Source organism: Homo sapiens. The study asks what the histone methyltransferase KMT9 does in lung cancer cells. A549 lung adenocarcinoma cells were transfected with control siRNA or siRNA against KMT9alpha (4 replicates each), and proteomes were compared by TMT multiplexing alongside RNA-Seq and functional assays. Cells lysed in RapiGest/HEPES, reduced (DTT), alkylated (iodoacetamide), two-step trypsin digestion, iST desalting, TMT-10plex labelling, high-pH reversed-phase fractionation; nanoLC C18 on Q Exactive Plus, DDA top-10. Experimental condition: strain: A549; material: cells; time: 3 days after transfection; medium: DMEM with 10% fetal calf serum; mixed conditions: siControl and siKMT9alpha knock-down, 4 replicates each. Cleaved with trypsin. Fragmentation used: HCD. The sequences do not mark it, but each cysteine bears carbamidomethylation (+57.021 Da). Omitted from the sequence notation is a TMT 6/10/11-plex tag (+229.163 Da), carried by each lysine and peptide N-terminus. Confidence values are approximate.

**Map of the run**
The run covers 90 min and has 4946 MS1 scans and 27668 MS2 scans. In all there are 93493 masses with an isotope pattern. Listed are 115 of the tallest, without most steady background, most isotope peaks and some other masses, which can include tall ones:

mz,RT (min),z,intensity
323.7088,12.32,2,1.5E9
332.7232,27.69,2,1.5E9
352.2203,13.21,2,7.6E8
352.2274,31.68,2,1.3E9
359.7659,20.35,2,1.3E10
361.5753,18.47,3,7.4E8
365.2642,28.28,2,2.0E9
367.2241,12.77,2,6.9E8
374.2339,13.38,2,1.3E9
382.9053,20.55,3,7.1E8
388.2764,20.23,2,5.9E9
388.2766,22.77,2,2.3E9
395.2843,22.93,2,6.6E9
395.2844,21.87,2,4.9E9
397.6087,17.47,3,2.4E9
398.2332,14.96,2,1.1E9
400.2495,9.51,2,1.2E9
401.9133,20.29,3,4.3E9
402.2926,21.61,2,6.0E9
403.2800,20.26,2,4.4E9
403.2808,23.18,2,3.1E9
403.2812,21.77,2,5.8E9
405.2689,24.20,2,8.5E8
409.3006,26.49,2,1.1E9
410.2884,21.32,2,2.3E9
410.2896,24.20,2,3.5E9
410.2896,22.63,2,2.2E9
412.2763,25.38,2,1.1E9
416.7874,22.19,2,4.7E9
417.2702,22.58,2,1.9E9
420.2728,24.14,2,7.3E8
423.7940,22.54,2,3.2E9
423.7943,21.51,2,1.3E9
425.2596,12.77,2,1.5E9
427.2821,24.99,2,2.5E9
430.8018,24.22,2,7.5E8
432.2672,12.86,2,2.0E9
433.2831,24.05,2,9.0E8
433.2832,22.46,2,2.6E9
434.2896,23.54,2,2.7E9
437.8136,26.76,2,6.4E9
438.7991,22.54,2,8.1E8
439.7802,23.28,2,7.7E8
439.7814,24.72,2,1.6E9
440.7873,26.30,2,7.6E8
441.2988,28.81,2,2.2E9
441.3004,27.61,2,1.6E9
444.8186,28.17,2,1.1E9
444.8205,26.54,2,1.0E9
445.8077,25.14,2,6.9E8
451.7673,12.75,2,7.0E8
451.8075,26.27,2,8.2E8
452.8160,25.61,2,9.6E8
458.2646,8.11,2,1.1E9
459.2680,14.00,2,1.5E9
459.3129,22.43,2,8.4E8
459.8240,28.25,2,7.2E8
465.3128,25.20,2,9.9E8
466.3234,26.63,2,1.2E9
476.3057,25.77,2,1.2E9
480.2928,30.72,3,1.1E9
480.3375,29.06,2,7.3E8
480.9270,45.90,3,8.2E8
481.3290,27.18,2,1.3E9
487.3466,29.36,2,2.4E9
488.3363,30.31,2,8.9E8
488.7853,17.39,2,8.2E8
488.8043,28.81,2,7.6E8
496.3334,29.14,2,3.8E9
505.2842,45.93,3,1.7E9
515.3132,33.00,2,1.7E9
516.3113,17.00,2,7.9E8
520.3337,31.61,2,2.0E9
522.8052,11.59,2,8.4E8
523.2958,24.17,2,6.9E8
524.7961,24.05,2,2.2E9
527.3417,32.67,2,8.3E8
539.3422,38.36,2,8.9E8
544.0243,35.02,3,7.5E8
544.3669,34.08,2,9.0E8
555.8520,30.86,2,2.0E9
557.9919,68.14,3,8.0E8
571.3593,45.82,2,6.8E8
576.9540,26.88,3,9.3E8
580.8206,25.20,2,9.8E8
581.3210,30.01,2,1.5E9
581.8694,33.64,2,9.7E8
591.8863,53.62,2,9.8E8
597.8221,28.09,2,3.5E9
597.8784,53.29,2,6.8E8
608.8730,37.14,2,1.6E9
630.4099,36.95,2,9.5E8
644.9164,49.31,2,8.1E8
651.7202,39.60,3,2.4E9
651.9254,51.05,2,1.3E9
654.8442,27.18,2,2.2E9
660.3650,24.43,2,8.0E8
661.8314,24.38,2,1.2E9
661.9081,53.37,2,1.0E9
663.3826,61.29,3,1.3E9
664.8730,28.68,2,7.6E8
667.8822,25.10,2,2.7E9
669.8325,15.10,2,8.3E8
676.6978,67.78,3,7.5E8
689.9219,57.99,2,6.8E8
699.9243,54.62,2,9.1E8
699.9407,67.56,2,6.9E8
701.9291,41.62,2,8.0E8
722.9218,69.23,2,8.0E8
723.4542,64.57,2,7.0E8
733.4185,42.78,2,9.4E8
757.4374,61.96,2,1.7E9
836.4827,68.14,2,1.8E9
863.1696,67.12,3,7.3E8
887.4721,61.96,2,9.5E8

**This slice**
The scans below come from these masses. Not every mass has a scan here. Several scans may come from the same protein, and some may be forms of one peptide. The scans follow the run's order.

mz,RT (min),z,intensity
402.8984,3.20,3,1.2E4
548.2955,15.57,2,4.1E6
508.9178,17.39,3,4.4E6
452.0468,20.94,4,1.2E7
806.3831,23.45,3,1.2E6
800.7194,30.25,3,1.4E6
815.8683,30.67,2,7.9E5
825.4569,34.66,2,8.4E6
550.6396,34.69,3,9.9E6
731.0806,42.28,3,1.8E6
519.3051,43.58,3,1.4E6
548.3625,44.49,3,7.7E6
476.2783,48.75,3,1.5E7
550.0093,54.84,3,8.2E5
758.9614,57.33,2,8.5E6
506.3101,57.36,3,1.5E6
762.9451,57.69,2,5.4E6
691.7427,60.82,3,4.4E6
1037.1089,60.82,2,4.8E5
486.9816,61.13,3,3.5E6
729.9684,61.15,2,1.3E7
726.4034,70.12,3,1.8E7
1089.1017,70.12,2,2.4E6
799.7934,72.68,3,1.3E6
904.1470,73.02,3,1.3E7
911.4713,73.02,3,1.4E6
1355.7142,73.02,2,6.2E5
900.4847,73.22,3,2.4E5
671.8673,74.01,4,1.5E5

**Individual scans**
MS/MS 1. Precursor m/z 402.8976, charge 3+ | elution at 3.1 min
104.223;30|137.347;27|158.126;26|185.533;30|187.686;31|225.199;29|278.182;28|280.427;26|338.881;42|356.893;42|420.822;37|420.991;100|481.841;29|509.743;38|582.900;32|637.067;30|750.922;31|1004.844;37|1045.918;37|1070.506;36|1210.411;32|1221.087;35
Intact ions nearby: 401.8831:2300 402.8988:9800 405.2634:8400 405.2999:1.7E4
Assignment: no confident match

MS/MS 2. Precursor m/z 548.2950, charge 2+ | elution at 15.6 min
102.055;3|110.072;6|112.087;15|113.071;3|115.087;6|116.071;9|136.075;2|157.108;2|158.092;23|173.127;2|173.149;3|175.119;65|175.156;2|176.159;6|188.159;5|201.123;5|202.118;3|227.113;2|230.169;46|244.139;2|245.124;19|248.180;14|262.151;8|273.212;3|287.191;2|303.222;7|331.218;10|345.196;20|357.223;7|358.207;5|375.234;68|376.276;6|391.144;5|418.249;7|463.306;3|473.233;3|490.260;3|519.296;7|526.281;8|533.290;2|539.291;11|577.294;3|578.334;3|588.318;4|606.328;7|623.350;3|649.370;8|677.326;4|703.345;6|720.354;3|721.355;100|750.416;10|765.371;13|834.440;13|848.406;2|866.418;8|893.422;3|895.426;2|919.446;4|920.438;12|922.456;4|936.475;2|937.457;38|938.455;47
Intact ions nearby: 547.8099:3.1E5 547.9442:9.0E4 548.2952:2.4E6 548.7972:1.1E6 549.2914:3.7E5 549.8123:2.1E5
Assignment: TSTSDLSR (99%)
Identified fragments:
102.055;3 ?|110.072;6 ?|112.087;15 R-17 immonium|113.071;3 ?|115.087;6 ?|116.071;9 ?|136.075;2 ?|157.108;2 y1-18|158.092;23 y1-17|173.127;2 internal LS-28|173.149;3 ?|175.119;65 y1|175.156;2 ?|176.159;6 ?|188.159;5 ?|201.123;5 internal LS|202.118;3 ?|227.113;2 ?|230.169;46 cleaved tag|244.139;2 y2-18|245.124;19 y2-17|248.180;14 ?|262.151;8 y2|273.212;3 ?|287.191;2 ?|303.222;7 a1|331.218;10 b1|345.196;20 ?|357.223;7 y3-18|358.207;5 y3-17|375.234;68 y3|376.276;6 ?|391.144;5 internal STSD|418.249;7 b2|463.306;3 ?|473.233;3 y4-17|490.260;3 y4|519.296;7 b3|526.281;8 ?|533.290;2 ?|539.291;11 p-18(2+)|577.294;3 y5|578.334;3 a4|588.318;4 b4-18|606.328;7 b4|623.350;3 ?|649.370;8 ?|677.326;4 ?|703.345;6 b5-18|720.354;3 ?|721.355;100 b5|750.416;10 ?|765.371;13 y7|834.440;13 b6|848.406;2 ?|866.418;8 ?|893.422;3 ?|895.426;2 ?|919.446;4 ?|920.438;12 ?|922.456;4 ?|936.475;2 ?|937.457;38 ?|938.455;47 ?

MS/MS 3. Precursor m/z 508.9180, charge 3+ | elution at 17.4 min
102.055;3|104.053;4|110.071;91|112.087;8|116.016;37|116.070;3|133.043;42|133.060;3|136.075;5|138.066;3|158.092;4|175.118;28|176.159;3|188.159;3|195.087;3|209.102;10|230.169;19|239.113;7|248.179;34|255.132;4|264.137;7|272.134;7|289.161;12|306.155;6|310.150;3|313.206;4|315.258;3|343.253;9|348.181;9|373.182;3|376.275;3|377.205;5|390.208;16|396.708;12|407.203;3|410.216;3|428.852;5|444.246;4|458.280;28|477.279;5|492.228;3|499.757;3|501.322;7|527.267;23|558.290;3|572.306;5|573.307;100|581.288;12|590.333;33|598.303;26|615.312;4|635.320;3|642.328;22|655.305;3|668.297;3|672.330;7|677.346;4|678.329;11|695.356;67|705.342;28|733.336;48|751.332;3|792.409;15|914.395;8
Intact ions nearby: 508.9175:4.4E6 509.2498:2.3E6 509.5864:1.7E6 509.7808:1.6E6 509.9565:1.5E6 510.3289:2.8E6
Assignment: LDDCPPAHTNR (99%)
Identified fragments:
102.055;3 ?|104.053;4 ?|110.071;91 H immonium|112.087;8 R-17 immonium|116.016;37 ?|116.070;3 ?|133.043;42 C(cam) immonium|133.060;3 ?|136.075;5 ?|138.066;3 ?|158.092;4 y1-17|175.118;28 y1|176.159;3 ?|188.159;3 ?|195.087;3 ?|209.102;10 internal AH|230.169;19 cleaved tag|239.113;7 internal HT|248.179;34 ?|255.132;4 y4-18(2+)|264.137;7 y4(2+)|272.134;7 y2-17|289.161;12 y2|306.155;6 internal PAH|310.150;3 internal AHT|313.206;4 ?|315.258;3 a1|343.253;9 b1|348.181;9 y6(2+)|373.182;3 y3-17|376.275;3 ?|377.205;5 ?|390.208;16 y3|396.708;12 y7(2+)|407.203;3 internal PAHT|410.216;3 ?|428.852;5 ?|444.246;4 ?|458.280;28 b2|477.279;5 ?|492.228;3 ?|499.757;3 ?|501.322;7 ?|527.267;23 y4|558.290;3 ?|572.306;5 ?|573.307;100 b3|581.288;12 ?|590.333;33 ?|598.303;26 y5|615.312;4 ?|635.320;3 ?|642.328;22 ?|655.305;3 ?|668.297;3 ?|672.330;7 ?|677.346;4 y6-18|678.329;11 y6-17|695.356;67 y6|705.342;28 a4|733.336;48 b4|751.332;3 ?|792.409;15 y7|914.395;8 ?

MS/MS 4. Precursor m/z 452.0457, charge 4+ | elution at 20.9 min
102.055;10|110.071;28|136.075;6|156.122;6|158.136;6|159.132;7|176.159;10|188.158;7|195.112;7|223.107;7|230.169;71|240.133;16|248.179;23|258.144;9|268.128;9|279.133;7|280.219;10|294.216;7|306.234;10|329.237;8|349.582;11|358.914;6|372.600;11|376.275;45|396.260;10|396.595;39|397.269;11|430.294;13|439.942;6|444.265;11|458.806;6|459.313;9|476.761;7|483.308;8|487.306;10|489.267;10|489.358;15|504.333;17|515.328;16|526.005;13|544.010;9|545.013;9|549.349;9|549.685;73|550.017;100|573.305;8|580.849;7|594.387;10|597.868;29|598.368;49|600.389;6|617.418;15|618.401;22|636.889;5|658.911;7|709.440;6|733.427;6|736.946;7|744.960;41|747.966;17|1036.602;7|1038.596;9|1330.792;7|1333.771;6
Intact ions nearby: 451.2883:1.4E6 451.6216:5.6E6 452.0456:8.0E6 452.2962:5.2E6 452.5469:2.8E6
Assignment: KKQDELK (99%)
Identified fragments:
102.055;10 E immonium|110.071;28 ?|136.075;6 ?|156.122;6 ?|158.136;6 ?|159.132;7 ?|176.159;10 ?|188.158;7 ?|195.112;7 ?|223.107;7 ?|230.169;71 cleaved tag|240.133;16 ?|248.179;23 ?|258.144;9 ?|268.128;9 ?|279.133;7 ?|280.219;10 ?|294.216;7 b1(2+)|306.234;10 ?|329.237;8 ?|349.582;11 ?|358.914;6 ?|372.600;11 ?|376.275;45 y1|396.260;10 ?|396.595;39 b4(3+)|397.269;11 ?|430.294;13 ?|439.942;6 ?|444.265;11 ?|458.806;6 ?|459.313;9 ?|476.761;7 ?|483.308;8 ?|487.306;10 ?|489.267;10 ?|489.358;15 y2|504.333;17 ?|515.328;16 ?|526.005;13 ?|544.010;9 ?|545.013;9 ?|549.349;9 ?|549.685;73 ?|550.017;100 ?|573.305;8 ?|580.849;7 ?|594.387;10 b4(2+)|597.868;29 ?|598.368;49 ?|600.389;6 y3-18|617.418;15 ?|618.401;22 y3|636.889;5 ?|658.911;7 b5(2+)|709.440;6 ?|733.427;6 y4|736.946;7 ?|744.960;41 ?|747.966;17 ?|1036.602;7 ?|1038.596;9 ?|1330.792;7 ?|1333.771;6 ?

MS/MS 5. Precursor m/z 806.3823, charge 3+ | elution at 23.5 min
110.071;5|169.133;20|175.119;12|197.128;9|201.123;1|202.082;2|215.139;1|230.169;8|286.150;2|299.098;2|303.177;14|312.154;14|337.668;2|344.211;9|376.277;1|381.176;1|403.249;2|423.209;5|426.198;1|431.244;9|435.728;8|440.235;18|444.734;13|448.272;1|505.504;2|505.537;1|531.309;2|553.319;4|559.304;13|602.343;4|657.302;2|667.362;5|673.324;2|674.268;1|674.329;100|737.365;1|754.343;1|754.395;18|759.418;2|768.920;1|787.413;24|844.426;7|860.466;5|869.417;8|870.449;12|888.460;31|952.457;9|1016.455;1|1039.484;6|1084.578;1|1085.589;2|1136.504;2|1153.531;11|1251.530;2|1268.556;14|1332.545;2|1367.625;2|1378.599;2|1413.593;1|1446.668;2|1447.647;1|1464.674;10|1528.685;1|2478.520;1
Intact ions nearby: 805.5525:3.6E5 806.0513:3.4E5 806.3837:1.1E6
Assignment: NSQDITPVDNSM(+15.99)DSNIHQR selected as M+1 (99%)
Identified fragments:
110.071;5 H immonium|169.133;20 internal PV-28|175.119;12 y1|197.128;9 internal PV|201.123;1 ?|202.082;2 internal NS|215.139;1 internal IT|230.169;8 cleaved tag|286.150;2 y2-17|299.098;2 ?|303.177;14 y2|312.154;14 internal PVD|337.668;2 ?|344.211;9 b1|376.277;1 ?|381.176;1 ?|403.249;2 a2|423.209;5 y3-17|426.198;1 internal PVDN|431.244;9 b2|435.728;8 ?|440.235;18 y3|444.734;13 ?|448.272;1 ?|505.504;2 ?|505.537;1 ?|531.309;2 a3|553.319;4 y4|559.304;13 b3|602.343;4 ?|657.302;2 b4-17|667.362;5 y5|673.324;2 ?|674.268;1 ?|674.329;100 b4|737.365;1 y6-17|754.343;1 ?|754.395;18 y6|759.418;2 a5|768.920;1 ?|787.413;24 b5|844.426;7 ?|860.466;5 a6|869.417;8 y7|870.449;12 b6-18|888.460;31 b6|952.457;9 y8-64|1016.455;1 y8|1039.484;6 y9-64|1084.578;1 b8|1085.589;2 b8+i|1136.504;2 ?|1153.531;11 y10-64|1251.530;2 ?|1268.556;14 y11-64|1332.545;2 y11|1367.625;2 y12-64|1378.599;2 ?|1413.593;1 ?|1446.668;2 ?|1447.647;1 ?|1464.674;10 y13-64|1528.685;1 y13|2478.520;1 ?

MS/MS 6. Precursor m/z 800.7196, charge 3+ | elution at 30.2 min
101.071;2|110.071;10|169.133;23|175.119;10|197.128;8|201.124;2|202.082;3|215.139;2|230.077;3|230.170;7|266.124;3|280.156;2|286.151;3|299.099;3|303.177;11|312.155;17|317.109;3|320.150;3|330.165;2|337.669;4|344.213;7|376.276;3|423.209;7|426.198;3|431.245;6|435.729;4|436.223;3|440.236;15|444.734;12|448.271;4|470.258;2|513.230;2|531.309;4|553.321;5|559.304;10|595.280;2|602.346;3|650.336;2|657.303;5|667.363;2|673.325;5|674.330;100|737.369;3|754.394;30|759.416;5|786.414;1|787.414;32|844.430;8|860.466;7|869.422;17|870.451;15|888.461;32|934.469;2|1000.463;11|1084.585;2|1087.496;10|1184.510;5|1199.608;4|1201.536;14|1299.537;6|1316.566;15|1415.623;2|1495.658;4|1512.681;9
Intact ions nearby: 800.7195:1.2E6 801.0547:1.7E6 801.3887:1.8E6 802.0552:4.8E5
Assignment: NSQDITPVDNSMDSNIHQR (99%)
Identified fragments:
101.071;2 Q immonium|110.071;10 H immonium|169.133;23 internal PV-28|175.119;10 y1|197.128;8 internal PV|201.124;2 ?|202.082;3 internal NS|215.139;2 internal IT|230.077;3 internal DN|230.170;7 cleaved tag|266.124;3 internal HQ|280.156;2 ?|286.151;3 y2-17|299.099;3 internal DNS-18|303.177;11 y2|312.155;17 internal PVD|317.109;3 internal DNS|320.150;3 ?|330.165;2 internal DIT|337.669;4 ?|344.213;7 b1|376.276;3 ?|423.209;7 y3-17|426.198;3 internal PVDN|431.245;6 b2|435.729;4 ?|436.223;3 ?|440.236;15 y3|444.734;12 ?|448.271;4 ?|470.258;2 ?|513.230;2 internal PVDNS|531.309;4 a3|553.321;5 y4|559.304;10 b3|595.280;2 ?|602.346;3 ?|650.336;2 y5-17|657.303;5 b4-17|667.363;2 y5|673.325;5 ?|674.330;100 b4|737.369;3 y6-17|754.394;30 y6|759.416;5 a5|786.414;1 ?|787.414;32 b5|844.430;8 ?|860.466;7 a6|869.422;17 y7|870.451;15 b6-18|888.461;32 b6|934.469;2 ?|1000.463;11 y8|1084.585;2 b8|1087.496;10 y9|1184.510;5 y10-17|1199.608;4 b9|1201.536;14 y10|1299.537;6 y11-17|1316.566;15 y11|1415.623;2 y12|1495.658;4 y13-17|1512.681;9 y13

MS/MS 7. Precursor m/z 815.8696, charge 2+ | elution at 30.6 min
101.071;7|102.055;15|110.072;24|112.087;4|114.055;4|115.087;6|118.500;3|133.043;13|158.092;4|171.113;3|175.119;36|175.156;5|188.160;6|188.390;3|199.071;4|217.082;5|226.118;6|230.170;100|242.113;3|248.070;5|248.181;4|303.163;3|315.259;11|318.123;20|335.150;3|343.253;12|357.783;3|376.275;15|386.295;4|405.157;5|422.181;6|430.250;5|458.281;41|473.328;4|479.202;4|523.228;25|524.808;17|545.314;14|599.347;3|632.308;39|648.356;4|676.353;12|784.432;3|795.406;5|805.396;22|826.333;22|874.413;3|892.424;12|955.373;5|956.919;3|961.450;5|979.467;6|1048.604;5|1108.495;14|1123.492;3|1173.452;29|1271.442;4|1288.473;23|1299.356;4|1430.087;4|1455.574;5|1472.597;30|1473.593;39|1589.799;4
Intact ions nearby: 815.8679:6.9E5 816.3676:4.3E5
Assignment: LDSMESSETSCR (99%)
Identified fragments:
101.071;7 ?|102.055;15 E immonium|110.072;24 ?|112.087;4 R-17 immonium|114.055;4 ?|115.087;6 ?|118.500;3 ?|133.043;13 C(cam) immonium|158.092;4 y1-17|171.113;3 ?|175.119;36 y1|175.156;5 ?|188.160;6 ?|188.390;3 ?|199.071;4 internal ES-18|217.082;5 internal ES|226.118;6 ?|230.170;100 cleaved tag|242.113;3 ?|248.070;5 internal SC|248.181;4 ?|303.163;3 ?|315.259;11 a1|318.123;20 y2-17|335.150;3 y2|343.253;12 b1|357.783;3 ?|376.275;15 ?|386.295;4 ?|405.157;5 y3-17|422.181;6 y3|430.250;5 ?|458.281;41 b2|473.328;4 ?|479.202;4 ?|523.228;25 y4|524.808;17 ?|545.314;14 b3|599.347;3 ?|632.308;39 ?|648.356;4 a4|676.353;12 b4|784.432;3 ?|795.406;5 ?|805.396;22 b5|826.333;22 y7|874.413;3 b6-18|892.424;12 b6|955.373;5 y8|956.919;3 ?|961.450;5 b7-18|979.467;6 b7|1048.604;5 ?|1108.495;14 b8|1123.492;3 ?|1173.452;29 y10|1271.442;4 y11-17|1288.473;23 y11|1299.356;4 ?|1430.087;4 ?|1455.574;5 ?|1472.597;30 ?|1473.593;39 ?|1589.799;4 ?

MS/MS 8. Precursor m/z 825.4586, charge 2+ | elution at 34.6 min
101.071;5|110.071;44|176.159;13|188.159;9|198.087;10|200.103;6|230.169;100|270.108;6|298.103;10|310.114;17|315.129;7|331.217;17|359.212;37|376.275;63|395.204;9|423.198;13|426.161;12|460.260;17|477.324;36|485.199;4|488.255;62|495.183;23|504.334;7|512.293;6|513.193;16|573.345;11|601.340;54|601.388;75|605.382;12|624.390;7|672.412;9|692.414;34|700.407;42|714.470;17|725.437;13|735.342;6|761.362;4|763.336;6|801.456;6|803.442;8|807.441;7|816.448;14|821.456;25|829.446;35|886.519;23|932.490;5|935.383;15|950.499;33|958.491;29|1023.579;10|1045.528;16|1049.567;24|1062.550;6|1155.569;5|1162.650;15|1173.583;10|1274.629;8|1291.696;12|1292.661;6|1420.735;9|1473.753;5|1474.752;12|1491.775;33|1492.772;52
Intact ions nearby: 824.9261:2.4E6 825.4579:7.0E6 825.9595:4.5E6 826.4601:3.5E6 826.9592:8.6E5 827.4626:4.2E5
Assignment: EELVEESQTK (90%)
Identified fragments:
101.071;5 Q immonium|110.071;44 ?|176.159;13 ?|188.159;9 ?|198.087;10 ?|200.103;6 ?|230.169;100 cleaved tag|270.108;6 ?|298.103;10 ?|310.114;17 ?|315.129;7 ?|331.217;17 a1|359.212;37 b1|376.275;63 y1|395.204;9 ?|423.198;13 ?|426.161;12 ?|460.260;17 a2|477.324;36 y2|485.199;4 ?|488.255;62 b2|495.183;23 ?|504.334;7 ?|512.293;6 ?|513.193;16 ?|573.345;11 a3|601.340;54 b3|601.388;75 ?|605.382;12 y3|624.390;7 ?|672.412;9 a4|692.414;34 y4|700.407;42 b4|714.470;17 ?|725.437;13 ?|735.342;6 ?|761.362;4 ?|763.336;6 ?|801.456;6 a5|803.442;8 y5-18|807.441;7 ?|816.448;14 p-18(2+)|821.456;25 y5|829.446;35 b5|886.519;23 ?|932.490;5 y6-18|935.383;15 ?|950.499;33 y6|958.491;29 b6|1023.579;10 ?|1045.528;16 b7|1049.567;24 y7|1062.550;6 ?|1155.569;5 b8-18|1162.650;15 y8|1173.583;10 b8|1274.629;8 b9|1291.696;12 y9|1292.661;6 ?|1420.735;9 ?|1473.753;5 ?|1474.752;12 ?|1491.775;33 ?|1492.772;52 ?

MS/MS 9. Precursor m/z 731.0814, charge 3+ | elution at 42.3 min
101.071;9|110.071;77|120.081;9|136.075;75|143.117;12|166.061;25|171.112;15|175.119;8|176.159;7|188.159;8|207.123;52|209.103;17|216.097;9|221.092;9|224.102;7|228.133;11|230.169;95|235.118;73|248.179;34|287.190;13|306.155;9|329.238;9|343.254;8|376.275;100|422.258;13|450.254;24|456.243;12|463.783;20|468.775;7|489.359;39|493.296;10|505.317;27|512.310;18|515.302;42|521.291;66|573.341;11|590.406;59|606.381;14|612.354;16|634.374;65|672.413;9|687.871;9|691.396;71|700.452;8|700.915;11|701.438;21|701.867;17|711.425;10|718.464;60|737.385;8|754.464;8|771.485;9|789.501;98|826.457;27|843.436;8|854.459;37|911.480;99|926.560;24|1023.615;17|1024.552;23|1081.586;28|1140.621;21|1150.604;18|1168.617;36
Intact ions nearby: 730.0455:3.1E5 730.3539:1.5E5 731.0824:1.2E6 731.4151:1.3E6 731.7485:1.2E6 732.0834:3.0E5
Assignment: GYAIGYGIGSPHAQTIK (99%)
Identified fragments:
101.071;9 Q immonium|110.071;77 H immonium|120.081;9 ?|136.075;75 Y immonium|143.117;12 internal IG-28|166.061;25 ?|171.112;15 internal IG|175.119;8 ?|176.159;7 ?|188.159;8 ?|207.123;52 internal PH-28|209.103;17 internal HA|216.097;9 ?|221.092;9 internal GY|224.102;7 ?|228.133;11 internal GIG|230.169;95 cleaved tag|235.118;73 internal PH|248.179;34 ?|287.190;13 b1|306.155;9 internal PHA|329.238;9 ?|343.254;8 ?|376.275;100 y1|422.258;13 a2|450.254;24 b2|456.243;12 ?|463.783;20 y6(2+)|468.775;7 ?|489.359;39 y2|493.296;10 a3|505.317;27 ?|512.310;18 y7(2+)|515.302;42 ?|521.291;66 b3|573.341;11 ?|590.406;59 y3|606.381;14 a4|612.354;16 ?|634.374;65 b4|672.413;9 ?|687.871;9 ?|691.396;71 b5|700.452;8 y4-18|700.915;11 ?|701.438;21 y4-17|701.867;17 b12(2+)|711.425;10 ?|718.464;60 y4|737.385;8 b13(2+)|754.464;8 ?|771.485;9 y5-18|789.501;98 y5|826.457;27 ?|843.436;8 ?|854.459;37 b6|911.480;99 b7|926.560;24 y6|1023.615;17 y7|1024.552;23 ?|1081.586;28 b9|1140.621;21 a10|1150.604;18 b10-18|1168.617;36 b10

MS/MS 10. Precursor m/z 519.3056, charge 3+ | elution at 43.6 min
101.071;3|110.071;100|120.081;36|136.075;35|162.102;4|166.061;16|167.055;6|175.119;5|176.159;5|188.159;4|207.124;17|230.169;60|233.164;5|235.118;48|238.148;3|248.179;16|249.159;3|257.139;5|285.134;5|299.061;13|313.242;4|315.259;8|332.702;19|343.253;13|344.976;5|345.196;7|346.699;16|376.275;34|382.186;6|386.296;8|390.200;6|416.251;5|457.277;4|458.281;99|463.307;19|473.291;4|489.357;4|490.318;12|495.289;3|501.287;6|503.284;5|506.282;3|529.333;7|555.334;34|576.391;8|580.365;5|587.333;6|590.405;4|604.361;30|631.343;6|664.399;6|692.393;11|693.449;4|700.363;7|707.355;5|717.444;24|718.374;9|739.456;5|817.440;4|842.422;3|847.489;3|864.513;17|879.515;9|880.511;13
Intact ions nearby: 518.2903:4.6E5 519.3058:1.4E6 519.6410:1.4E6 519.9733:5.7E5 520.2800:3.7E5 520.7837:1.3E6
Assignment: LDPHFLNNK (99%)
Identified fragments:
101.071;3 ?|110.071;100 H immonium|120.081;36 F immonium|136.075;35 ?|162.102;4 ?|166.061;16 ?|167.055;6 ?|175.119;5 ?|176.159;5 ?|188.159;4 ?|207.124;17 internal PH-28|230.169;60 cleaved tag|233.164;5 ?|235.118;48 internal PH|238.148;3 ?|248.179;16 ?|249.159;3 ?|257.139;5 internal HF-28|285.134;5 internal HF|299.061;13 ?|313.242;4 ?|315.259;8 a1|332.702;19 ?|343.253;13 b1|344.976;5 ?|345.196;7 ?|346.699;16 b4(2+)|376.275;34 y1|382.186;6 internal PHF|386.296;8 ?|390.200;6 ?|416.251;5 ?|457.277;4 ?|458.281;99 b2|463.307;19 ?|473.291;4 y2-17|489.357;4 ?|490.318;12 y2|495.289;3 ?|501.287;6 y6(2+)|503.284;5 ?|506.282;3 ?|529.333;7 ?|555.334;34 b3|576.391;8 ?|580.365;5 ?|587.333;6 y3-17|590.405;4 ?|604.361;30 y3|631.343;6 ?|664.399;6 a4|692.393;11 b4|693.449;4 ?|700.363;7 ?|707.355;5 ?|717.444;24 y4|718.374;9 ?|739.456;5 ?|817.440;4 ?|842.422;3 ?|847.489;3 y5-17|864.513;17 y5|879.515;9 ?|880.511;13 ?

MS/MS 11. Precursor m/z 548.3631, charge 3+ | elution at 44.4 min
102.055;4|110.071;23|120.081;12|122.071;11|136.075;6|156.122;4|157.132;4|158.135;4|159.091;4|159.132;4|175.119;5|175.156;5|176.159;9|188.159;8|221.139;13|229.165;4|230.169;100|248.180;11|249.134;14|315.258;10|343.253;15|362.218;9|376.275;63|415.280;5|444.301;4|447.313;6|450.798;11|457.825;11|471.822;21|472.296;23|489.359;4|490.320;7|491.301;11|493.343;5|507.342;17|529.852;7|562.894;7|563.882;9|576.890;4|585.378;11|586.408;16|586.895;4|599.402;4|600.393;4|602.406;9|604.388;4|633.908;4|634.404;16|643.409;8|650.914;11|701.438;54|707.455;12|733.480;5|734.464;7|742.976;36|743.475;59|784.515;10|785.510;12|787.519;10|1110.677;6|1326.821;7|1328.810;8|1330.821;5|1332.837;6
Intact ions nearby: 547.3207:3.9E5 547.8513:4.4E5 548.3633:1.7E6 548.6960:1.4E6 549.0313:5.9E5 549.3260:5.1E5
Assignment: LELKPIDK (99%)
Identified fragments:
102.055;4 E immonium|110.071;23 ?|120.081;12 ?|122.071;11 ?|136.075;6 ?|156.122;4 ?|157.132;4 ?|158.135;4 ?|159.091;4 ?|159.132;4 ?|175.119;5 ?|175.156;5 ?|176.159;9 ?|188.159;8 ?|221.139;13 ?|229.165;4 ?|230.169;100 cleaved tag|248.180;11 ?|249.134;14 ?|315.258;10 a1|343.253;15 b1|362.218;9 ?|376.275;63 y1|415.280;5 ?|444.301;4 a2|447.313;6 ?|450.798;11 ?|457.825;11 ?|471.822;21 b4(2+)|472.296;23 b2|489.359;4 ?|490.320;7 ?|491.301;11 y2|493.343;5 ?|507.342;17 ?|529.852;7 y5(2+)|562.894;7 ?|563.882;9 ?|576.890;4 b6(2+)|585.378;11 b3|586.408;16 ?|586.895;4 ?|599.402;4 ?|600.393;4 internal ELK|602.406;9 ?|604.388;4 y3|633.908;4 ?|634.404;16 b7(2+)|643.409;8 ?|650.914;11 y7(2+)|701.438;54 y4|707.455;12 ?|733.480;5 ?|734.464;7 ?|742.976;36 ?|743.475;59 ?|784.515;10 ?|785.510;12 ?|787.519;10 ?|1110.677;6 ?|1326.821;7 ?|1328.810;8 ?|1330.821;5 ?|1332.837;6 ?

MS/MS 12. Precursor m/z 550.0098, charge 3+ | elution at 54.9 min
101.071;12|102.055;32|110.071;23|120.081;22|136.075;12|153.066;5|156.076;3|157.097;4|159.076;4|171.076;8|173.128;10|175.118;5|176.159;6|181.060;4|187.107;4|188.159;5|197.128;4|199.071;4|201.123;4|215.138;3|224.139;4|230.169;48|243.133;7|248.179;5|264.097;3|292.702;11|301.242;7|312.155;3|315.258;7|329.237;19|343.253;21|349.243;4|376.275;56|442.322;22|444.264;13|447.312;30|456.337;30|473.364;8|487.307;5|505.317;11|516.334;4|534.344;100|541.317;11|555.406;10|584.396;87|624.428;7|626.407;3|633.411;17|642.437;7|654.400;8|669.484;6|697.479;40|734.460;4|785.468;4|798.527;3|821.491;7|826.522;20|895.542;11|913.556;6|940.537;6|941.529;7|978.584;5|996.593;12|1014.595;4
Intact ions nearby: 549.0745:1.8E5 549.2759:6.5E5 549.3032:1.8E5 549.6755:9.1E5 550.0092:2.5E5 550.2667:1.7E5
Assignment: LLQLESTVSAK selected as M+1 (99%)
Identified fragments:
101.071;12 Q immonium|102.055;32 E immonium|110.071;23 ?|120.081;22 ?|136.075;12 ?|153.066;5 ?|156.076;3 ?|157.097;4 ?|159.076;4 internal SA|171.076;8 ?|173.128;10 internal TV-28|175.118;5 ?|176.159;6 ?|181.060;4 ?|187.107;4 internal VS|188.159;5 ?|197.128;4 ?|199.071;4 ?|201.123;4 internal TV|215.138;3 internal LE-28|224.139;4 ?|230.169;48 cleaved tag|243.133;7 internal LE|248.179;5 ?|264.097;3 ?|292.702;11 ?|301.242;7 ?|312.155;3 ?|315.258;7 a1|329.237;19 ?|343.253;21 b1|349.243;4 ?|376.275;56 y1|442.322;22 ?|444.264;13 ?|447.312;30 y2|456.337;30 b2|473.364;8 ?|487.307;5 ?|505.317;11 ?|516.334;4 y3-18|534.344;100 y3|541.317;11 ?|555.406;10 ?|584.396;87 b3|624.428;7 ?|626.407;3 ?|633.411;17 y4|642.437;7 ?|654.400;8 ?|669.484;6 a4|697.479;40 b4|734.460;4 y5|785.468;4 ?|798.527;3 a5|821.491;7 y6|826.522;20 b5|895.542;11 b6-18|913.556;6 b6|940.537;6 ?|941.529;7 ?|978.584;5 ?|996.593;12 b7-18|1014.595;4 b7

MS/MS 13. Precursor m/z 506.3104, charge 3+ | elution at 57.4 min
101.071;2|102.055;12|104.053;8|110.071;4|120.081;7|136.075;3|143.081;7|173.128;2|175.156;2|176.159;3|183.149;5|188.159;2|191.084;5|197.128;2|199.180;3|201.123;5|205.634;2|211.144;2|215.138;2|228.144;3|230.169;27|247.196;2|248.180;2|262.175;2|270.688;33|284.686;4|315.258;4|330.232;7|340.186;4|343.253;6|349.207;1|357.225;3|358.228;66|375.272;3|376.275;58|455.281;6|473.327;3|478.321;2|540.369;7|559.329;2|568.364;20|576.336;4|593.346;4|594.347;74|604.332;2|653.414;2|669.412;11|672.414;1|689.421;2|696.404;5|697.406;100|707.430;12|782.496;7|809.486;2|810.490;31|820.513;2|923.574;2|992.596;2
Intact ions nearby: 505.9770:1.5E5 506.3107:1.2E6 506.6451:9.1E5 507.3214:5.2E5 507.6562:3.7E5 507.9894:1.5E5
Assignment: QPIELLSMK (99%)
Identified fragments:
101.071;2 Q immonium|102.055;12 E immonium|104.053;8 M immonium|110.071;4 ?|120.081;7 ?|136.075;3 ?|143.081;7 ?|173.128;2 internal LS-28|175.156;2 ?|176.159;3 ?|183.149;5 internal PI-28|188.159;2 ?|191.084;5 ?|197.128;2 ?|199.180;3 ?|201.123;5 internal LS|205.634;2 ?|211.144;2 internal PI|215.138;2 ?|228.144;3 ?|230.169;27 cleaved tag|247.196;2 ?|248.180;2 ?|262.175;2 ?|270.688;33 ?|284.686;4 ?|315.258;4 ?|330.232;7 a1|340.186;4 internal PIE|343.253;6 ?|349.207;1 ?|357.225;3 ?|358.228;66 b1|375.272;3 ?|376.275;58 y1|455.281;6 b2|473.327;3 ?|478.321;2 ?|540.369;7 a3|559.329;2 ?|568.364;20 b3|576.336;4 y3-18|593.346;4 ?|594.347;74 y3|604.332;2 ?|653.414;2 ?|669.412;11 a4|672.414;1 ?|689.421;2 y4-18|696.404;5 ?|697.406;100 b4|707.430;12 y4|782.496;7 a5|809.486;2 ?|810.490;31 b5|820.513;2 y5|923.574;2 b6|992.596;2 b7-18

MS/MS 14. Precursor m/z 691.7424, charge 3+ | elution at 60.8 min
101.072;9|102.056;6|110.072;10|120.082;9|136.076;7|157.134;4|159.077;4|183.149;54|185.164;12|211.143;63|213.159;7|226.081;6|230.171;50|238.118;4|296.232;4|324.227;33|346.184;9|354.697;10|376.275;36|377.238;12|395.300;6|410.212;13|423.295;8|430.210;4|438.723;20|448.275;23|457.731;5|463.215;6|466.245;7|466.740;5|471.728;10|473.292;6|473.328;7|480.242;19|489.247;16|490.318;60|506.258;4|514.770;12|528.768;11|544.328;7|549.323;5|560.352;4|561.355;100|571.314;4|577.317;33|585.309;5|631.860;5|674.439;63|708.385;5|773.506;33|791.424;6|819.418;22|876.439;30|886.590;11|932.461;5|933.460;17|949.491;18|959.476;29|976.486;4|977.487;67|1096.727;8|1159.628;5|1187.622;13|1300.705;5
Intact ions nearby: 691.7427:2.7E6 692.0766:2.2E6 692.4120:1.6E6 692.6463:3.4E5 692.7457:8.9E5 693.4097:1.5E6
Assignment: FAENQGTPLLVIANK (99%)
Identified fragments:
101.072;9 Q immonium|102.056;6 E immonium|110.072;10 ?|120.082;9 F immonium|136.076;7 ?|157.134;4 ?|159.077;4 internal GT|183.149;54 internal PL-28|185.164;12 internal LV-28|211.143;63 internal PL|213.159;7 internal LV|226.081;6 ?|230.171;50 cleaved tag|238.118;4 ?|296.232;4 ?|324.227;33 internal PLL|346.184;9 ?|354.697;10 ?|376.275;36 y1|377.238;12 b1|395.300;6 ?|410.212;13 ?|423.295;8 internal PLLV|430.210;4 ?|438.723;20 ?|448.275;23 b2|457.731;5 ?|463.215;6 ?|466.245;7 ?|466.740;5 ?|471.728;10 ?|473.292;6 y2-17|473.328;7 ?|480.242;19 ?|489.247;16 ?|490.318;60 y2|506.258;4 ?|514.770;12 ?|528.768;11 ?|544.328;7 y3-17|549.323;5 a3|560.352;4 ?|561.355;100 y3|571.314;4 ?|577.317;33 b3|585.309;5 ?|631.860;5 ?|674.439;63 y4|708.385;5 ?|773.506;33 y5|791.424;6 a5|819.418;22 b5|876.439;30 b6|886.590;11 y6|932.461;5 ?|933.460;17 ?|949.491;18 a7|959.476;29 b7-18|976.486;4 ?|977.487;67 b7|1096.727;8 y8|1159.628;5 a9|1187.622;13 b9|1300.705;5 b10

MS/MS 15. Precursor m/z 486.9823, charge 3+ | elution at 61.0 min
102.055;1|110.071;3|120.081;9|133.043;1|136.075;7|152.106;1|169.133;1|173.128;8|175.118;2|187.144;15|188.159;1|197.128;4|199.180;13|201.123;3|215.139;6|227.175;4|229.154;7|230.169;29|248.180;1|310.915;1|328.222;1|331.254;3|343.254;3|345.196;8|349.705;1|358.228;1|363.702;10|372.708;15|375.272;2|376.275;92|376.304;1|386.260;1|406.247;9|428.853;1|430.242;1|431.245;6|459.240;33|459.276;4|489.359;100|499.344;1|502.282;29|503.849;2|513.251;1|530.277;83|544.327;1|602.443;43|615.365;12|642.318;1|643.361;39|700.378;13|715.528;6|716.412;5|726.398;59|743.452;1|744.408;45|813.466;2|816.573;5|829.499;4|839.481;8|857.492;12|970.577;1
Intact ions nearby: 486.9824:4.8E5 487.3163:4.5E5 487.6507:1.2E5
Assignment: DNALTLLIK (99%)
Identified fragments:
102.055;1 ?|110.071;3 ?|120.081;9 ?|133.043;1 ?|136.075;7 ?|152.106;1 ?|169.133;1 ?|173.128;8 ?|175.118;2 ?|187.144;15 internal LT-28|188.159;1 ?|197.128;4 internal LT-18|199.180;13 internal LL-28|201.123;3 ?|215.139;6 internal LT|227.175;4 internal LL|229.154;7 ?|230.169;29 cleaved tag|248.180;1 ?|310.915;1 ?|328.222;1 internal LTL|331.254;3 ?|343.254;3 ?|345.196;8 b1|349.705;1 ?|358.228;1 ?|363.702;10 ?|372.708;15 ?|375.272;2 ?|376.275;92 y1|376.304;1 ?|386.260;1 ?|406.247;9 ?|428.853;1 ?|430.242;1 ?|431.245;6 a2|459.240;33 b2|459.276;4 ?|489.359;100 y2|499.344;1 ?|502.282;29 a3|503.849;2 ?|513.251;1 b3-17|530.277;83 b3|544.327;1 ?|602.443;43 y3|615.365;12 a4|642.318;1 ?|643.361;39 b4|700.378;13 ?|715.528;6 y4|716.412;5 a5|726.398;59 b5-18|743.452;1 ?|744.408;45 b5|813.466;2 ?|816.573;5 y5|829.499;4 a6|839.481;8 b6-18|857.492;12 b6|970.577;1 b7

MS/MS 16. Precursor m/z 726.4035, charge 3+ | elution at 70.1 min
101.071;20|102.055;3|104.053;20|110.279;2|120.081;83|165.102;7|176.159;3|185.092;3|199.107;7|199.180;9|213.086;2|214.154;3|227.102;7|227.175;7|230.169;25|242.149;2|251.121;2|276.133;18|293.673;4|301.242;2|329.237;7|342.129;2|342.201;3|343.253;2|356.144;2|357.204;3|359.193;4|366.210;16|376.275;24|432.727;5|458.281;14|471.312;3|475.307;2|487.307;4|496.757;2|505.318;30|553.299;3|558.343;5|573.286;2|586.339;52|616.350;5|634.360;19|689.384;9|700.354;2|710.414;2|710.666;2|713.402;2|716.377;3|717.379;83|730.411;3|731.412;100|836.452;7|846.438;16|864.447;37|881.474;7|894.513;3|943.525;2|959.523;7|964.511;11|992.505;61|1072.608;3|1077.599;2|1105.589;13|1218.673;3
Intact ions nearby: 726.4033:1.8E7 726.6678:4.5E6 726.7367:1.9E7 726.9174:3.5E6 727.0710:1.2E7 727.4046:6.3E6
Assignment: VEQMFQILLDPEEK (99%)
Identified fragments:
101.071;20 Q immonium|102.055;3 E immonium|104.053;20 M immonium|110.279;2 ?|120.081;83 F immonium|165.102;7 ?|176.159;3 ?|185.092;3 internal DP-28|199.107;7 internal PE-28|199.180;9 internal IL-28|213.086;2 internal DP|214.154;3 internal QI-28|227.102;7 internal PE|227.175;7 internal IL|230.169;25 cleaved tag|242.149;2 internal QI|251.121;2 ?|276.133;18 internal FQ|293.673;4 ?|301.242;2 a1|329.237;7 b1|342.129;2 internal DPE|342.201;3 internal LLD|343.253;2 ?|356.144;2 internal PEE|357.204;3 y4-18(2+)|359.193;4 ?|366.210;16 y4(2+)|376.275;24 y1|432.727;5 ?|458.281;14 b2|471.312;3 ?|475.307;2 ?|487.307;4 y2-18|496.757;2 ?|505.318;30 y2|553.299;3 ?|558.343;5 a3|573.286;2 ?|586.339;52 b3|616.350;5 y3-18|634.360;19 y3|689.384;9 a4|700.354;2 b4-17|710.414;2 ?|710.666;2 ?|713.402;2 y4-18|716.377;3 ?|717.379;83 b4|730.411;3 ?|731.412;100 y4|836.452;7 a5|846.438;16 y5|864.447;37 b5|881.474;7 ?|894.513;3 ?|943.525;2 ?|959.523;7 y6|964.511;11 a6|992.505;61 b6|1072.608;3 y7|1077.599;2 a7|1105.589;13 b7|1218.673;3 b8

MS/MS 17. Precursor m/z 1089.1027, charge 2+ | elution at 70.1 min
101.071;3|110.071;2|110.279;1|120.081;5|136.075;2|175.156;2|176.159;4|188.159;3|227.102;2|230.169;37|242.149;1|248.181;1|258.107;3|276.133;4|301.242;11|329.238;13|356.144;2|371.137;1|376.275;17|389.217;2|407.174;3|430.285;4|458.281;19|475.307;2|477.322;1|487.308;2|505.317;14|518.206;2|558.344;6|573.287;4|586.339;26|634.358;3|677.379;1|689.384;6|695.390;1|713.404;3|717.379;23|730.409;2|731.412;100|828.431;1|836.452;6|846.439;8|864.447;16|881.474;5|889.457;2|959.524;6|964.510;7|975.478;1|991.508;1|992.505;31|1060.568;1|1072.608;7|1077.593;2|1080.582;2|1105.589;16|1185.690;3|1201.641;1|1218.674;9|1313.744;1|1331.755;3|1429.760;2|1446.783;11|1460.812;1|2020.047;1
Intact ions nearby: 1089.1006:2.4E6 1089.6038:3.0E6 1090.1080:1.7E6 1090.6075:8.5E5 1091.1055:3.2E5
The same neutral mass as scan 16, in a different charge state and at about the same time. Shared peaks include scan 16's b8, y1, y2, y3, y4, y5, y6 and y7.
Assignment: VEQMFQILLDPEEK (99%)
Identified fragments:
101.071;3 Q immonium|110.071;2 ?|110.279;1 ?|120.081;5 F immonium|136.075;2 ?|175.156;2 ?|176.159;4 ?|188.159;3 ?|227.102;2 internal PE|230.169;37 cleaved tag|242.149;1 internal QI|248.181;1 ?|258.107;3 internal EQ|276.133;4 internal FQ|301.242;11 a1|329.238;13 b1|356.144;2 internal PEE|371.137;1 ?|376.275;17 y1|389.217;2 internal FQI|407.174;3 internal QMF|430.285;4 a2|458.281;19 b2|475.307;2 ?|477.322;1 ?|487.308;2 y2-18|505.317;14 y2|518.206;2 ?|558.344;6 a3|573.287;4 ?|586.339;26 b3|634.358;3 y3|677.379;1 ?|689.384;6 a4|695.390;1 ?|713.404;3 y4-18|717.379;23 b4|730.409;2 ?|731.412;100 y4|828.431;1 y5-18|836.452;6 a5|846.439;8 y5|864.447;16 b5|881.474;5 ?|889.457;2 ?|959.524;6 y6|964.510;7 a6|975.478;1 b6-17|991.508;1 ?|992.505;31 b6|1060.568;1 ?|1072.608;7 y7|1077.593;2 a7|1080.582;2 p-17(2+)|1105.589;16 b7|1185.690;3 y8|1201.641;1 b8-17|1218.674;9 b8|1313.744;1 y9|1331.755;3 b9|1429.760;2 b10-17|1446.783;11 b10|1460.812;1 y10|2020.047;1 ?

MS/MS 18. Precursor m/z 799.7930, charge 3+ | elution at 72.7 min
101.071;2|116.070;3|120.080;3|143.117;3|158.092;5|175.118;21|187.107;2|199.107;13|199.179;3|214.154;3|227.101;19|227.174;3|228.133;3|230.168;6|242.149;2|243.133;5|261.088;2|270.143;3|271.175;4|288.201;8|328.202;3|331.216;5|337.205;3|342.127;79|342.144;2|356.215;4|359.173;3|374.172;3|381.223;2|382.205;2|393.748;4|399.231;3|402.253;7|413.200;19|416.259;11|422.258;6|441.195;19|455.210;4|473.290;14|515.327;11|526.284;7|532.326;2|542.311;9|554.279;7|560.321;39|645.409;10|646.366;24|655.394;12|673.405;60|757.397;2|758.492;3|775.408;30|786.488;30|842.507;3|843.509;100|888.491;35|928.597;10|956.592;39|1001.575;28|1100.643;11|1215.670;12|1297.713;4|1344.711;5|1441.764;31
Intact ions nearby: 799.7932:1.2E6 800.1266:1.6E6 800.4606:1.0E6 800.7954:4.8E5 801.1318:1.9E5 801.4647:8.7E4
Assignment: TAASLLGLPEDVLLEMVQIR (99%)
Identified fragments:
101.071;2 Q immonium|116.070;3 ?|120.080;3 ?|143.117;3 ?|158.092;5 y1-17|175.118;21 y1|187.107;2 ?|199.107;13 internal PE-28|199.179;3 internal LL-28|214.154;3 internal QI-28|227.101;19 internal PE|227.174;3 internal LL|228.133;3 internal VQ|230.168;6 cleaved tag|242.149;2 internal QI|243.133;5 internal LE|261.088;2 internal EM|270.143;3 ?|271.175;4 y2-17|288.201;8 y2|328.202;3 ?|331.216;5 b1|337.205;3 ?|342.127;79 internal PED|342.144;2 ?|356.215;4 internal LLE|359.173;3 internal MVQ|374.172;3 internal LEM|381.223;2 ?|382.205;2 ?|393.748;4 ?|399.231;3 y3-17|402.253;7 b2|413.200;19 ?|416.259;11 y3|422.258;6 ?|441.195;19 internal PEDV|455.210;4 internal LPED|473.290;14 b3|515.327;11 y4|526.284;7 ?|532.326;2 a4|542.311;9 b4-18|554.279;7 internal PEDVL|560.321;39 b4|645.409;10 a5|646.366;24 y5|655.394;12 b5-18|673.405;60 b5|757.397;2 y6-18|758.492;3 a6|775.408;30 y6|786.488;30 b6|842.507;3 ?|843.509;100 b7|888.491;35 y7|928.597;10 a8|956.592;39 b8|1001.575;28 y8|1100.643;11 y9|1215.670;12 y10|1297.713;4 b11|1344.711;5 y11|1441.764;31 y12

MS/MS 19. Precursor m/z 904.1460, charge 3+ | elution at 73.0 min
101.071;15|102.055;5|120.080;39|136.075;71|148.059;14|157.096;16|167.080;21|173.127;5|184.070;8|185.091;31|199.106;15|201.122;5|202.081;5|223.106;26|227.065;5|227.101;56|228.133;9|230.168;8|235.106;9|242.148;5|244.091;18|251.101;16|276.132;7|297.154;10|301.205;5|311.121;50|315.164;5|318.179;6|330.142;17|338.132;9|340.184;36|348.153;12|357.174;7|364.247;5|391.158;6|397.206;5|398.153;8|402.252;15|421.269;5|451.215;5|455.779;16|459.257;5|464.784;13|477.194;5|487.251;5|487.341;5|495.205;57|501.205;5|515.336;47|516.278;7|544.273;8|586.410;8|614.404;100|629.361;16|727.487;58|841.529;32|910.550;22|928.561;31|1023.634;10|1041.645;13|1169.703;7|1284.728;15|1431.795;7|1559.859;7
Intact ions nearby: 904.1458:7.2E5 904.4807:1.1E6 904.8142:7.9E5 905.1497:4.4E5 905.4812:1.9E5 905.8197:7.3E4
Assignment: ATLVLNSLQDFQPELFGLPSYE (99%)
Identified fragments:
101.071;15 Q immonium|102.055;5 E immonium|120.080;39 F immonium|136.075;71 Y immonium|148.059;14 y1|157.096;16 internal PS-28|167.080;21 internal PS-18|173.127;5 internal SL-28|184.070;8 internal NS-18|185.091;31 internal PS|199.106;15 internal PE-28|201.122;5 internal SL|202.081;5 internal NS|223.106;26 internal SY-28|227.065;5 ?|227.101;56 internal PE|228.133;9 internal LN|230.168;8 cleaved tag|235.106;9 ?|242.148;5 internal LQ|244.091;18 internal QD|251.101;16 internal SY|276.132;7 internal FQ|297.154;10 internal LNS-18|301.205;5 b1|311.121;50 y2|315.164;5 internal LNS|318.179;6 internal LFG|330.142;17 internal PSY-18|338.132;9 ?|340.184;36 internal PEL|348.153;12 internal PSY|357.174;7 internal LQD|364.247;5 ?|391.158;6 internal QDF|397.206;5 ?|398.153;8 y3|402.252;15 b2|421.269;5 ?|451.215;5 ?|455.779;16 ?|459.257;5 ?|464.784;13 ?|477.194;5 y4-18|487.251;5 internal PELF|487.341;5 a3|495.205;57 y4|501.205;5 ?|515.336;47 b3|516.278;7 ?|544.273;8 internal PELFG|586.410;8 a4|614.404;100 b4|629.361;16 ?|727.487;58 b5|841.529;32 b6|910.550;22 b7-18|928.561;31 b7|1023.634;10 b8-18|1041.645;13 b8|1169.703;7 b9|1284.728;15 b10|1431.795;7 b11|1559.859;7 b12

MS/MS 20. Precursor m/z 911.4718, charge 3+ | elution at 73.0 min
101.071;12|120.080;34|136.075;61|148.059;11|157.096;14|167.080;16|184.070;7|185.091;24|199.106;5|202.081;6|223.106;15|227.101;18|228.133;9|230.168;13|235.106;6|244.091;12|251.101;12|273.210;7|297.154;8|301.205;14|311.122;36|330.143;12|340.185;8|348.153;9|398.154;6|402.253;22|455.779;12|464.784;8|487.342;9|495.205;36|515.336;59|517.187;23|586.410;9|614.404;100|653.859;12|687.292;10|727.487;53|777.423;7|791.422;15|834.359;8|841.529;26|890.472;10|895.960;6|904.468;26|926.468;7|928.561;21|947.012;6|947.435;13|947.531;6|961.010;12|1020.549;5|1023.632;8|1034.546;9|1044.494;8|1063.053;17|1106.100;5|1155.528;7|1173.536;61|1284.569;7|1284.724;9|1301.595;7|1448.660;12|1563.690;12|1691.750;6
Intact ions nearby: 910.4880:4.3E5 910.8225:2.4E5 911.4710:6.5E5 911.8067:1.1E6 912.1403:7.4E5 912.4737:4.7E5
Assignment: none found

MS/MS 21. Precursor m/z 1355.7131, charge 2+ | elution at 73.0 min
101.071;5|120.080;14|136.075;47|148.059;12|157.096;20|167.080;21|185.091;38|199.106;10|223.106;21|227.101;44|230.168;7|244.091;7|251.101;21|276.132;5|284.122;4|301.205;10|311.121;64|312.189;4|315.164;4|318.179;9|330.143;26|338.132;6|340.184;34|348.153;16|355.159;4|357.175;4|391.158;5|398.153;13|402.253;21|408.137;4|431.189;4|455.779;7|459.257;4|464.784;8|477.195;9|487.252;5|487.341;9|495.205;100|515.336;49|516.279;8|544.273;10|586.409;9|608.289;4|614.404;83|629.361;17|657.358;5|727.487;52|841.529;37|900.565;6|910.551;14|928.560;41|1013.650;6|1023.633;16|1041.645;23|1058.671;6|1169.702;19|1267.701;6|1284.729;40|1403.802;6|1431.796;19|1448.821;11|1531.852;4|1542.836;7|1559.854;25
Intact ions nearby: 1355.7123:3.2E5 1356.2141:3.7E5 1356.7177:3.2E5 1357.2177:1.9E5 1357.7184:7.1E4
Same neutral mass as scan 19, in a different charge state and at about the same time. Recurring here: scan 19's b9, b10, b11, b12, y1, y2, y3 and y4.
Assignment: ATLVLNSLQDFQPELFGLPSYE (99%)
Identified fragments:
101.071;5 Q immonium|120.080;14 F immonium|136.075;47 Y immonium|148.059;12 y1|157.096;20 internal PS-28|167.080;21 internal PS-18|185.091;38 internal PS|199.106;10 internal PE-28|223.106;21 internal SY-28|227.101;44 internal PE|230.168;7 cleaved tag|244.091;7 internal QD|251.101;21 internal SY|276.132;5 internal FQ|284.122;4 ?|301.205;10 b1|311.121;64 y2|312.189;4 ?|315.164;4 internal LNS|318.179;9 internal LFG|330.143;26 internal PSY-18|338.132;6 ?|340.184;34 internal PEL|348.153;16 internal PSY|355.159;4 internal QPE|357.175;4 internal LQD|391.158;5 internal QDF|398.153;13 y3|402.253;21 b2|408.137;4 ?|431.189;4 ?|455.779;7 ?|459.257;4 ?|464.784;8 ?|477.195;9 y4-18|487.252;5 internal PELF|487.341;9 a3|495.205;100 y4|515.336;49 b3|516.279;8 ?|544.273;10 internal PELFG|586.409;9 a4|608.289;4 y5|614.404;83 b4|629.361;17 ?|657.358;5 internal PELFGL|727.487;52 b5|841.529;37 b6|900.565;6 a7|910.551;14 b7-18|928.560;41 b7|1013.650;6 a8|1023.633;16 b8-18|1041.645;23 b8|1058.671;6 ?|1169.702;19 b9|1267.701;6 b10-17|1284.729;40 b10|1403.802;6 a11|1431.796;19 b11|1448.821;11 ?|1531.852;4 a12|1542.836;7 b12-17|1559.854;25 b12

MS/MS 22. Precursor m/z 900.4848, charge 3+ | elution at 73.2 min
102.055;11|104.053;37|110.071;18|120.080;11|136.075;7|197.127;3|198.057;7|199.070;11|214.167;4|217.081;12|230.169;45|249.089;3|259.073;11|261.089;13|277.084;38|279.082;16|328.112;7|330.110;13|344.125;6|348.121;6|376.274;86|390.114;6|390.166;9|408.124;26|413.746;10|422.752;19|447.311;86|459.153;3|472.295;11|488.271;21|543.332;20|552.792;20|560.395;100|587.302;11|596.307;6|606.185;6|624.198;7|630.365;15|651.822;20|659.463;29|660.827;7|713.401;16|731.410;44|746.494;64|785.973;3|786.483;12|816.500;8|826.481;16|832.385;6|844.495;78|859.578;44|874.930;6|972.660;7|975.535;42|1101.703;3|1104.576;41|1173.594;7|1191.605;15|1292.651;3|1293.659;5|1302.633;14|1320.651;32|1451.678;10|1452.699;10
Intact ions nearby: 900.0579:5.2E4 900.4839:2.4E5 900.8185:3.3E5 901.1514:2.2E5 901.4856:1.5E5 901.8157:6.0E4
Assignment: EIASTLMESEMM(+15.99)EILSVLAK (85%); alternatively EIASTLMESEM(+15.99)MEILSVLAK (15%)
Identified fragments (best match):
102.055;11 E immonium|104.053;37 M immonium|110.071;18 ?|120.080;11 ?|136.075;7 ?|197.127;3 ?|198.057;7 ?|199.070;11 internal ES-18|214.167;4 ?|217.081;12 internal ES|230.169;45 cleaved tag|249.089;3 internal M(+15.99)E-28|259.073;11 internal M(+15.99)E-18|261.089;13 internal ME|277.084;38 internal M(+15.99)E|279.082;16 internal MM(+15.99)|328.112;7 ?|330.110;13 internal MES-18|344.125;6 ?|348.121;6 internal MES|376.274;86 y1|390.114;6 internal EMM(+15.99)-18|390.166;9 internal M(+15.99)EI|408.124;26 internal EMM(+15.99)|413.746;10 ?|422.752;19 ?|447.311;86 y2|459.153;3 ?|472.295;11 b2|488.271;21 ?|543.332;20 b3|552.792;20 ?|560.395;100 y3|587.302;11 ?|596.307;6 ?|606.185;6 ?|624.198;7 ?|630.365;15 b4|651.822;20 ?|659.463;29 y4|660.827;7 ?|713.401;16 b5-18|731.410;44 b5|746.494;64 y5|785.973;3 ?|786.483;12 ?|816.500;8 a6|826.481;16 b6-18|832.385;6 ?|844.495;78 b6|859.578;44 y6|874.930;6 ?|972.660;7 y7|975.535;42 b7|1101.703;3 y8|1104.576;41 b8|1173.594;7 b9-18|1191.605;15 b9|1292.651;3 a10|1293.659;5 ?|1302.633;14 b10-18|1320.651;32 b10|1451.678;10 b11|1452.699;10 ?

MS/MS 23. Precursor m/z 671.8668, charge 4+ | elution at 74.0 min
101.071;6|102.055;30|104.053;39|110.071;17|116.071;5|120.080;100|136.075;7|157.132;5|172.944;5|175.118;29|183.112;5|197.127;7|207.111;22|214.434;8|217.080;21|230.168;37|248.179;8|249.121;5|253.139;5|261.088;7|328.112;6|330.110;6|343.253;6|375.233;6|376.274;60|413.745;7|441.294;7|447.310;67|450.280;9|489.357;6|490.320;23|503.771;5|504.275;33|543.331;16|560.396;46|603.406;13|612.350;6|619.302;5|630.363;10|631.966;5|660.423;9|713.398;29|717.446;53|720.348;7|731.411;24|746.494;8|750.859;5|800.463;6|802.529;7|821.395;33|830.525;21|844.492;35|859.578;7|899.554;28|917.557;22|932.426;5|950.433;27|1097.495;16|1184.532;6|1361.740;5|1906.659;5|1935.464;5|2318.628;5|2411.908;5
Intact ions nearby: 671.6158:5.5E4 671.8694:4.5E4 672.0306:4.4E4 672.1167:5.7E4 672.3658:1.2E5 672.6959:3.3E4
Assignment: EIASTLMESEMMEILSVLAK selected as M+1 (90%)
Identified fragments:
101.071;6 ?|102.055;30 E immonium|104.053;39 M immonium|110.071;17 ?|116.071;5 ?|120.080;100 ?|136.075;7 ?|157.132;5 ?|172.944;5 ?|175.118;29 ?|183.112;5 ?|197.127;7 ?|207.111;22 ?|214.434;8 ?|217.080;21 ?|230.168;37 cleaved tag|248.179;8 ?|249.121;5 ?|253.139;5 ?|261.088;7 ?|328.112;6 ?|330.110;6 ?|343.253;6 ?|375.233;6 ?|376.274;60 y1|413.745;7 ?|441.294;7 ?|447.310;67 y2|450.280;9 ?|489.357;6 ?|490.320;23 ?|503.771;5 ?|504.275;33 ?|543.331;16 b3|560.396;46 y3|603.406;13 ?|612.350;6 b4-18|619.302;5 ?|630.363;10 b4|631.966;5 ?|660.423;9 ?|713.398;29 b5-18|717.446;53 ?|720.348;7 ?|731.411;24 b5|746.494;8 y5|750.859;5 ?|800.463;6 ?|802.529;7 ?|821.395;33 ?|830.525;21 ?|844.492;35 b6|859.578;7 y6|899.554;28 ?|917.557;22 ?|932.426;5 ?|950.433;27 ?|1097.495;16 ?|1184.532;6 ?|1361.740;5 ?|1906.659;5 ?|1935.464;5 ?|2318.628;5 ?|2411.908;5 ?

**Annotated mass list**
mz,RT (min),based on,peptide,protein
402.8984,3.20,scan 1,not assigned,-
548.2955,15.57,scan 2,TSTSDLSR,ARHGAP21
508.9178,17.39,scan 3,LDDCPPAHTNR,ARHGAP21
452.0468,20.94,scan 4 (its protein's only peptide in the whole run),KKQDELK,ATP5ME (rests on one peptide)
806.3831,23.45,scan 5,NSQDITPVDNSM(+15.99)DSNIHQR selected as M+1,NEO1
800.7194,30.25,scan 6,NSQDITPVDNSMDSNIHQR,NEO1
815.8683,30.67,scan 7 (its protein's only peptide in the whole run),LDSMESSETSCR,PRKAB2 (rests on one peptide)
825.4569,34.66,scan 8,EELVEESQTK,PUDP
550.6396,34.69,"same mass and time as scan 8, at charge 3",EELVEESQTK,PUDP
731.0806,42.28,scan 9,GYAIGYGIGSPHAQTIK,NEO1
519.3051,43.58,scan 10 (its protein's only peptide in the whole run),LDPHFLNNK,ABTB2 (or a close relative) (rests on one peptide)
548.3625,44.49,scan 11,LELKPIDK,NEO1
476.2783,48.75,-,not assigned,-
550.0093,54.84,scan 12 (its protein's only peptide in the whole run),LLQLESTVSAK selected as M+1,AKAP9 (rests on one peptide)
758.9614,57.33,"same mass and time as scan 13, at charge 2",QPIELLSMK,BCAS2
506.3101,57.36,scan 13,QPIELLSMK,BCAS2
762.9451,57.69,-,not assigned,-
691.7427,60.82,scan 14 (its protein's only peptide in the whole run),FAENQGTPLLVIANK,ARL4C (rests on one peptide)
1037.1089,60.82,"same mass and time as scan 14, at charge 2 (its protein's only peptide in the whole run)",FAENQGTPLLVIANK,ARL4C (rests on one peptide)
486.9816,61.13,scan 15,DNALTLLIK,UNC45A
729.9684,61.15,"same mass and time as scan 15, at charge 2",DNALTLLIK,UNC45A
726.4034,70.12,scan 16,VEQMFQILLDPEEK,UNC45A
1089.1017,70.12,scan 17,VEQMFQILLDPEEK,UNC45A
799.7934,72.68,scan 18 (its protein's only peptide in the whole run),TAASLLGLPEDVLLEMVQIR,MYO19 (rests on one peptide)
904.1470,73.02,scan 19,ATLVLNSLQDFQPELFGLPSYE,PUDP
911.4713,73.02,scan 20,not assigned,-
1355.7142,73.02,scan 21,ATLVLNSLQDFQPELFGLPSYE,PUDP
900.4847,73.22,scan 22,EIASTLMESEMM(+15.99)EILSVLAK (site uncertain),UNC45A
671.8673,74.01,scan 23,EIASTLMESEMMEILSVLAK selected as M+1,UNC45A

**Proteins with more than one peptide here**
- Scans 2 and 3: 2 peptides of Rho GTPase-activating protein 21 (ARHGAP21, Q5T5U3). These scans cover residues 1149-1159 and 1860-1867 of its 1958 residues.
- Scans 5, 6, 9 and 11: 3 peptides of Neogenin (NEO1, Q92859). These scans cover residues 770-786, 1170-1177 and 1193-1211 of its 1461 residues.
- Scans 8, 19 and 21: 2 peptides of Pseudouridine-5'-phosphatase (PUDP, Q08623). These scans cover residues 72-81 and 207-228 of its 228 residues.
- Scans 15, 16, 17, 22 and 23: 3 peptides of Protein unc-45 homolog A (UNC45A, Q9H3U1). These scans cover residues 153-166, 313-321 and 895-914 of its 944 residues.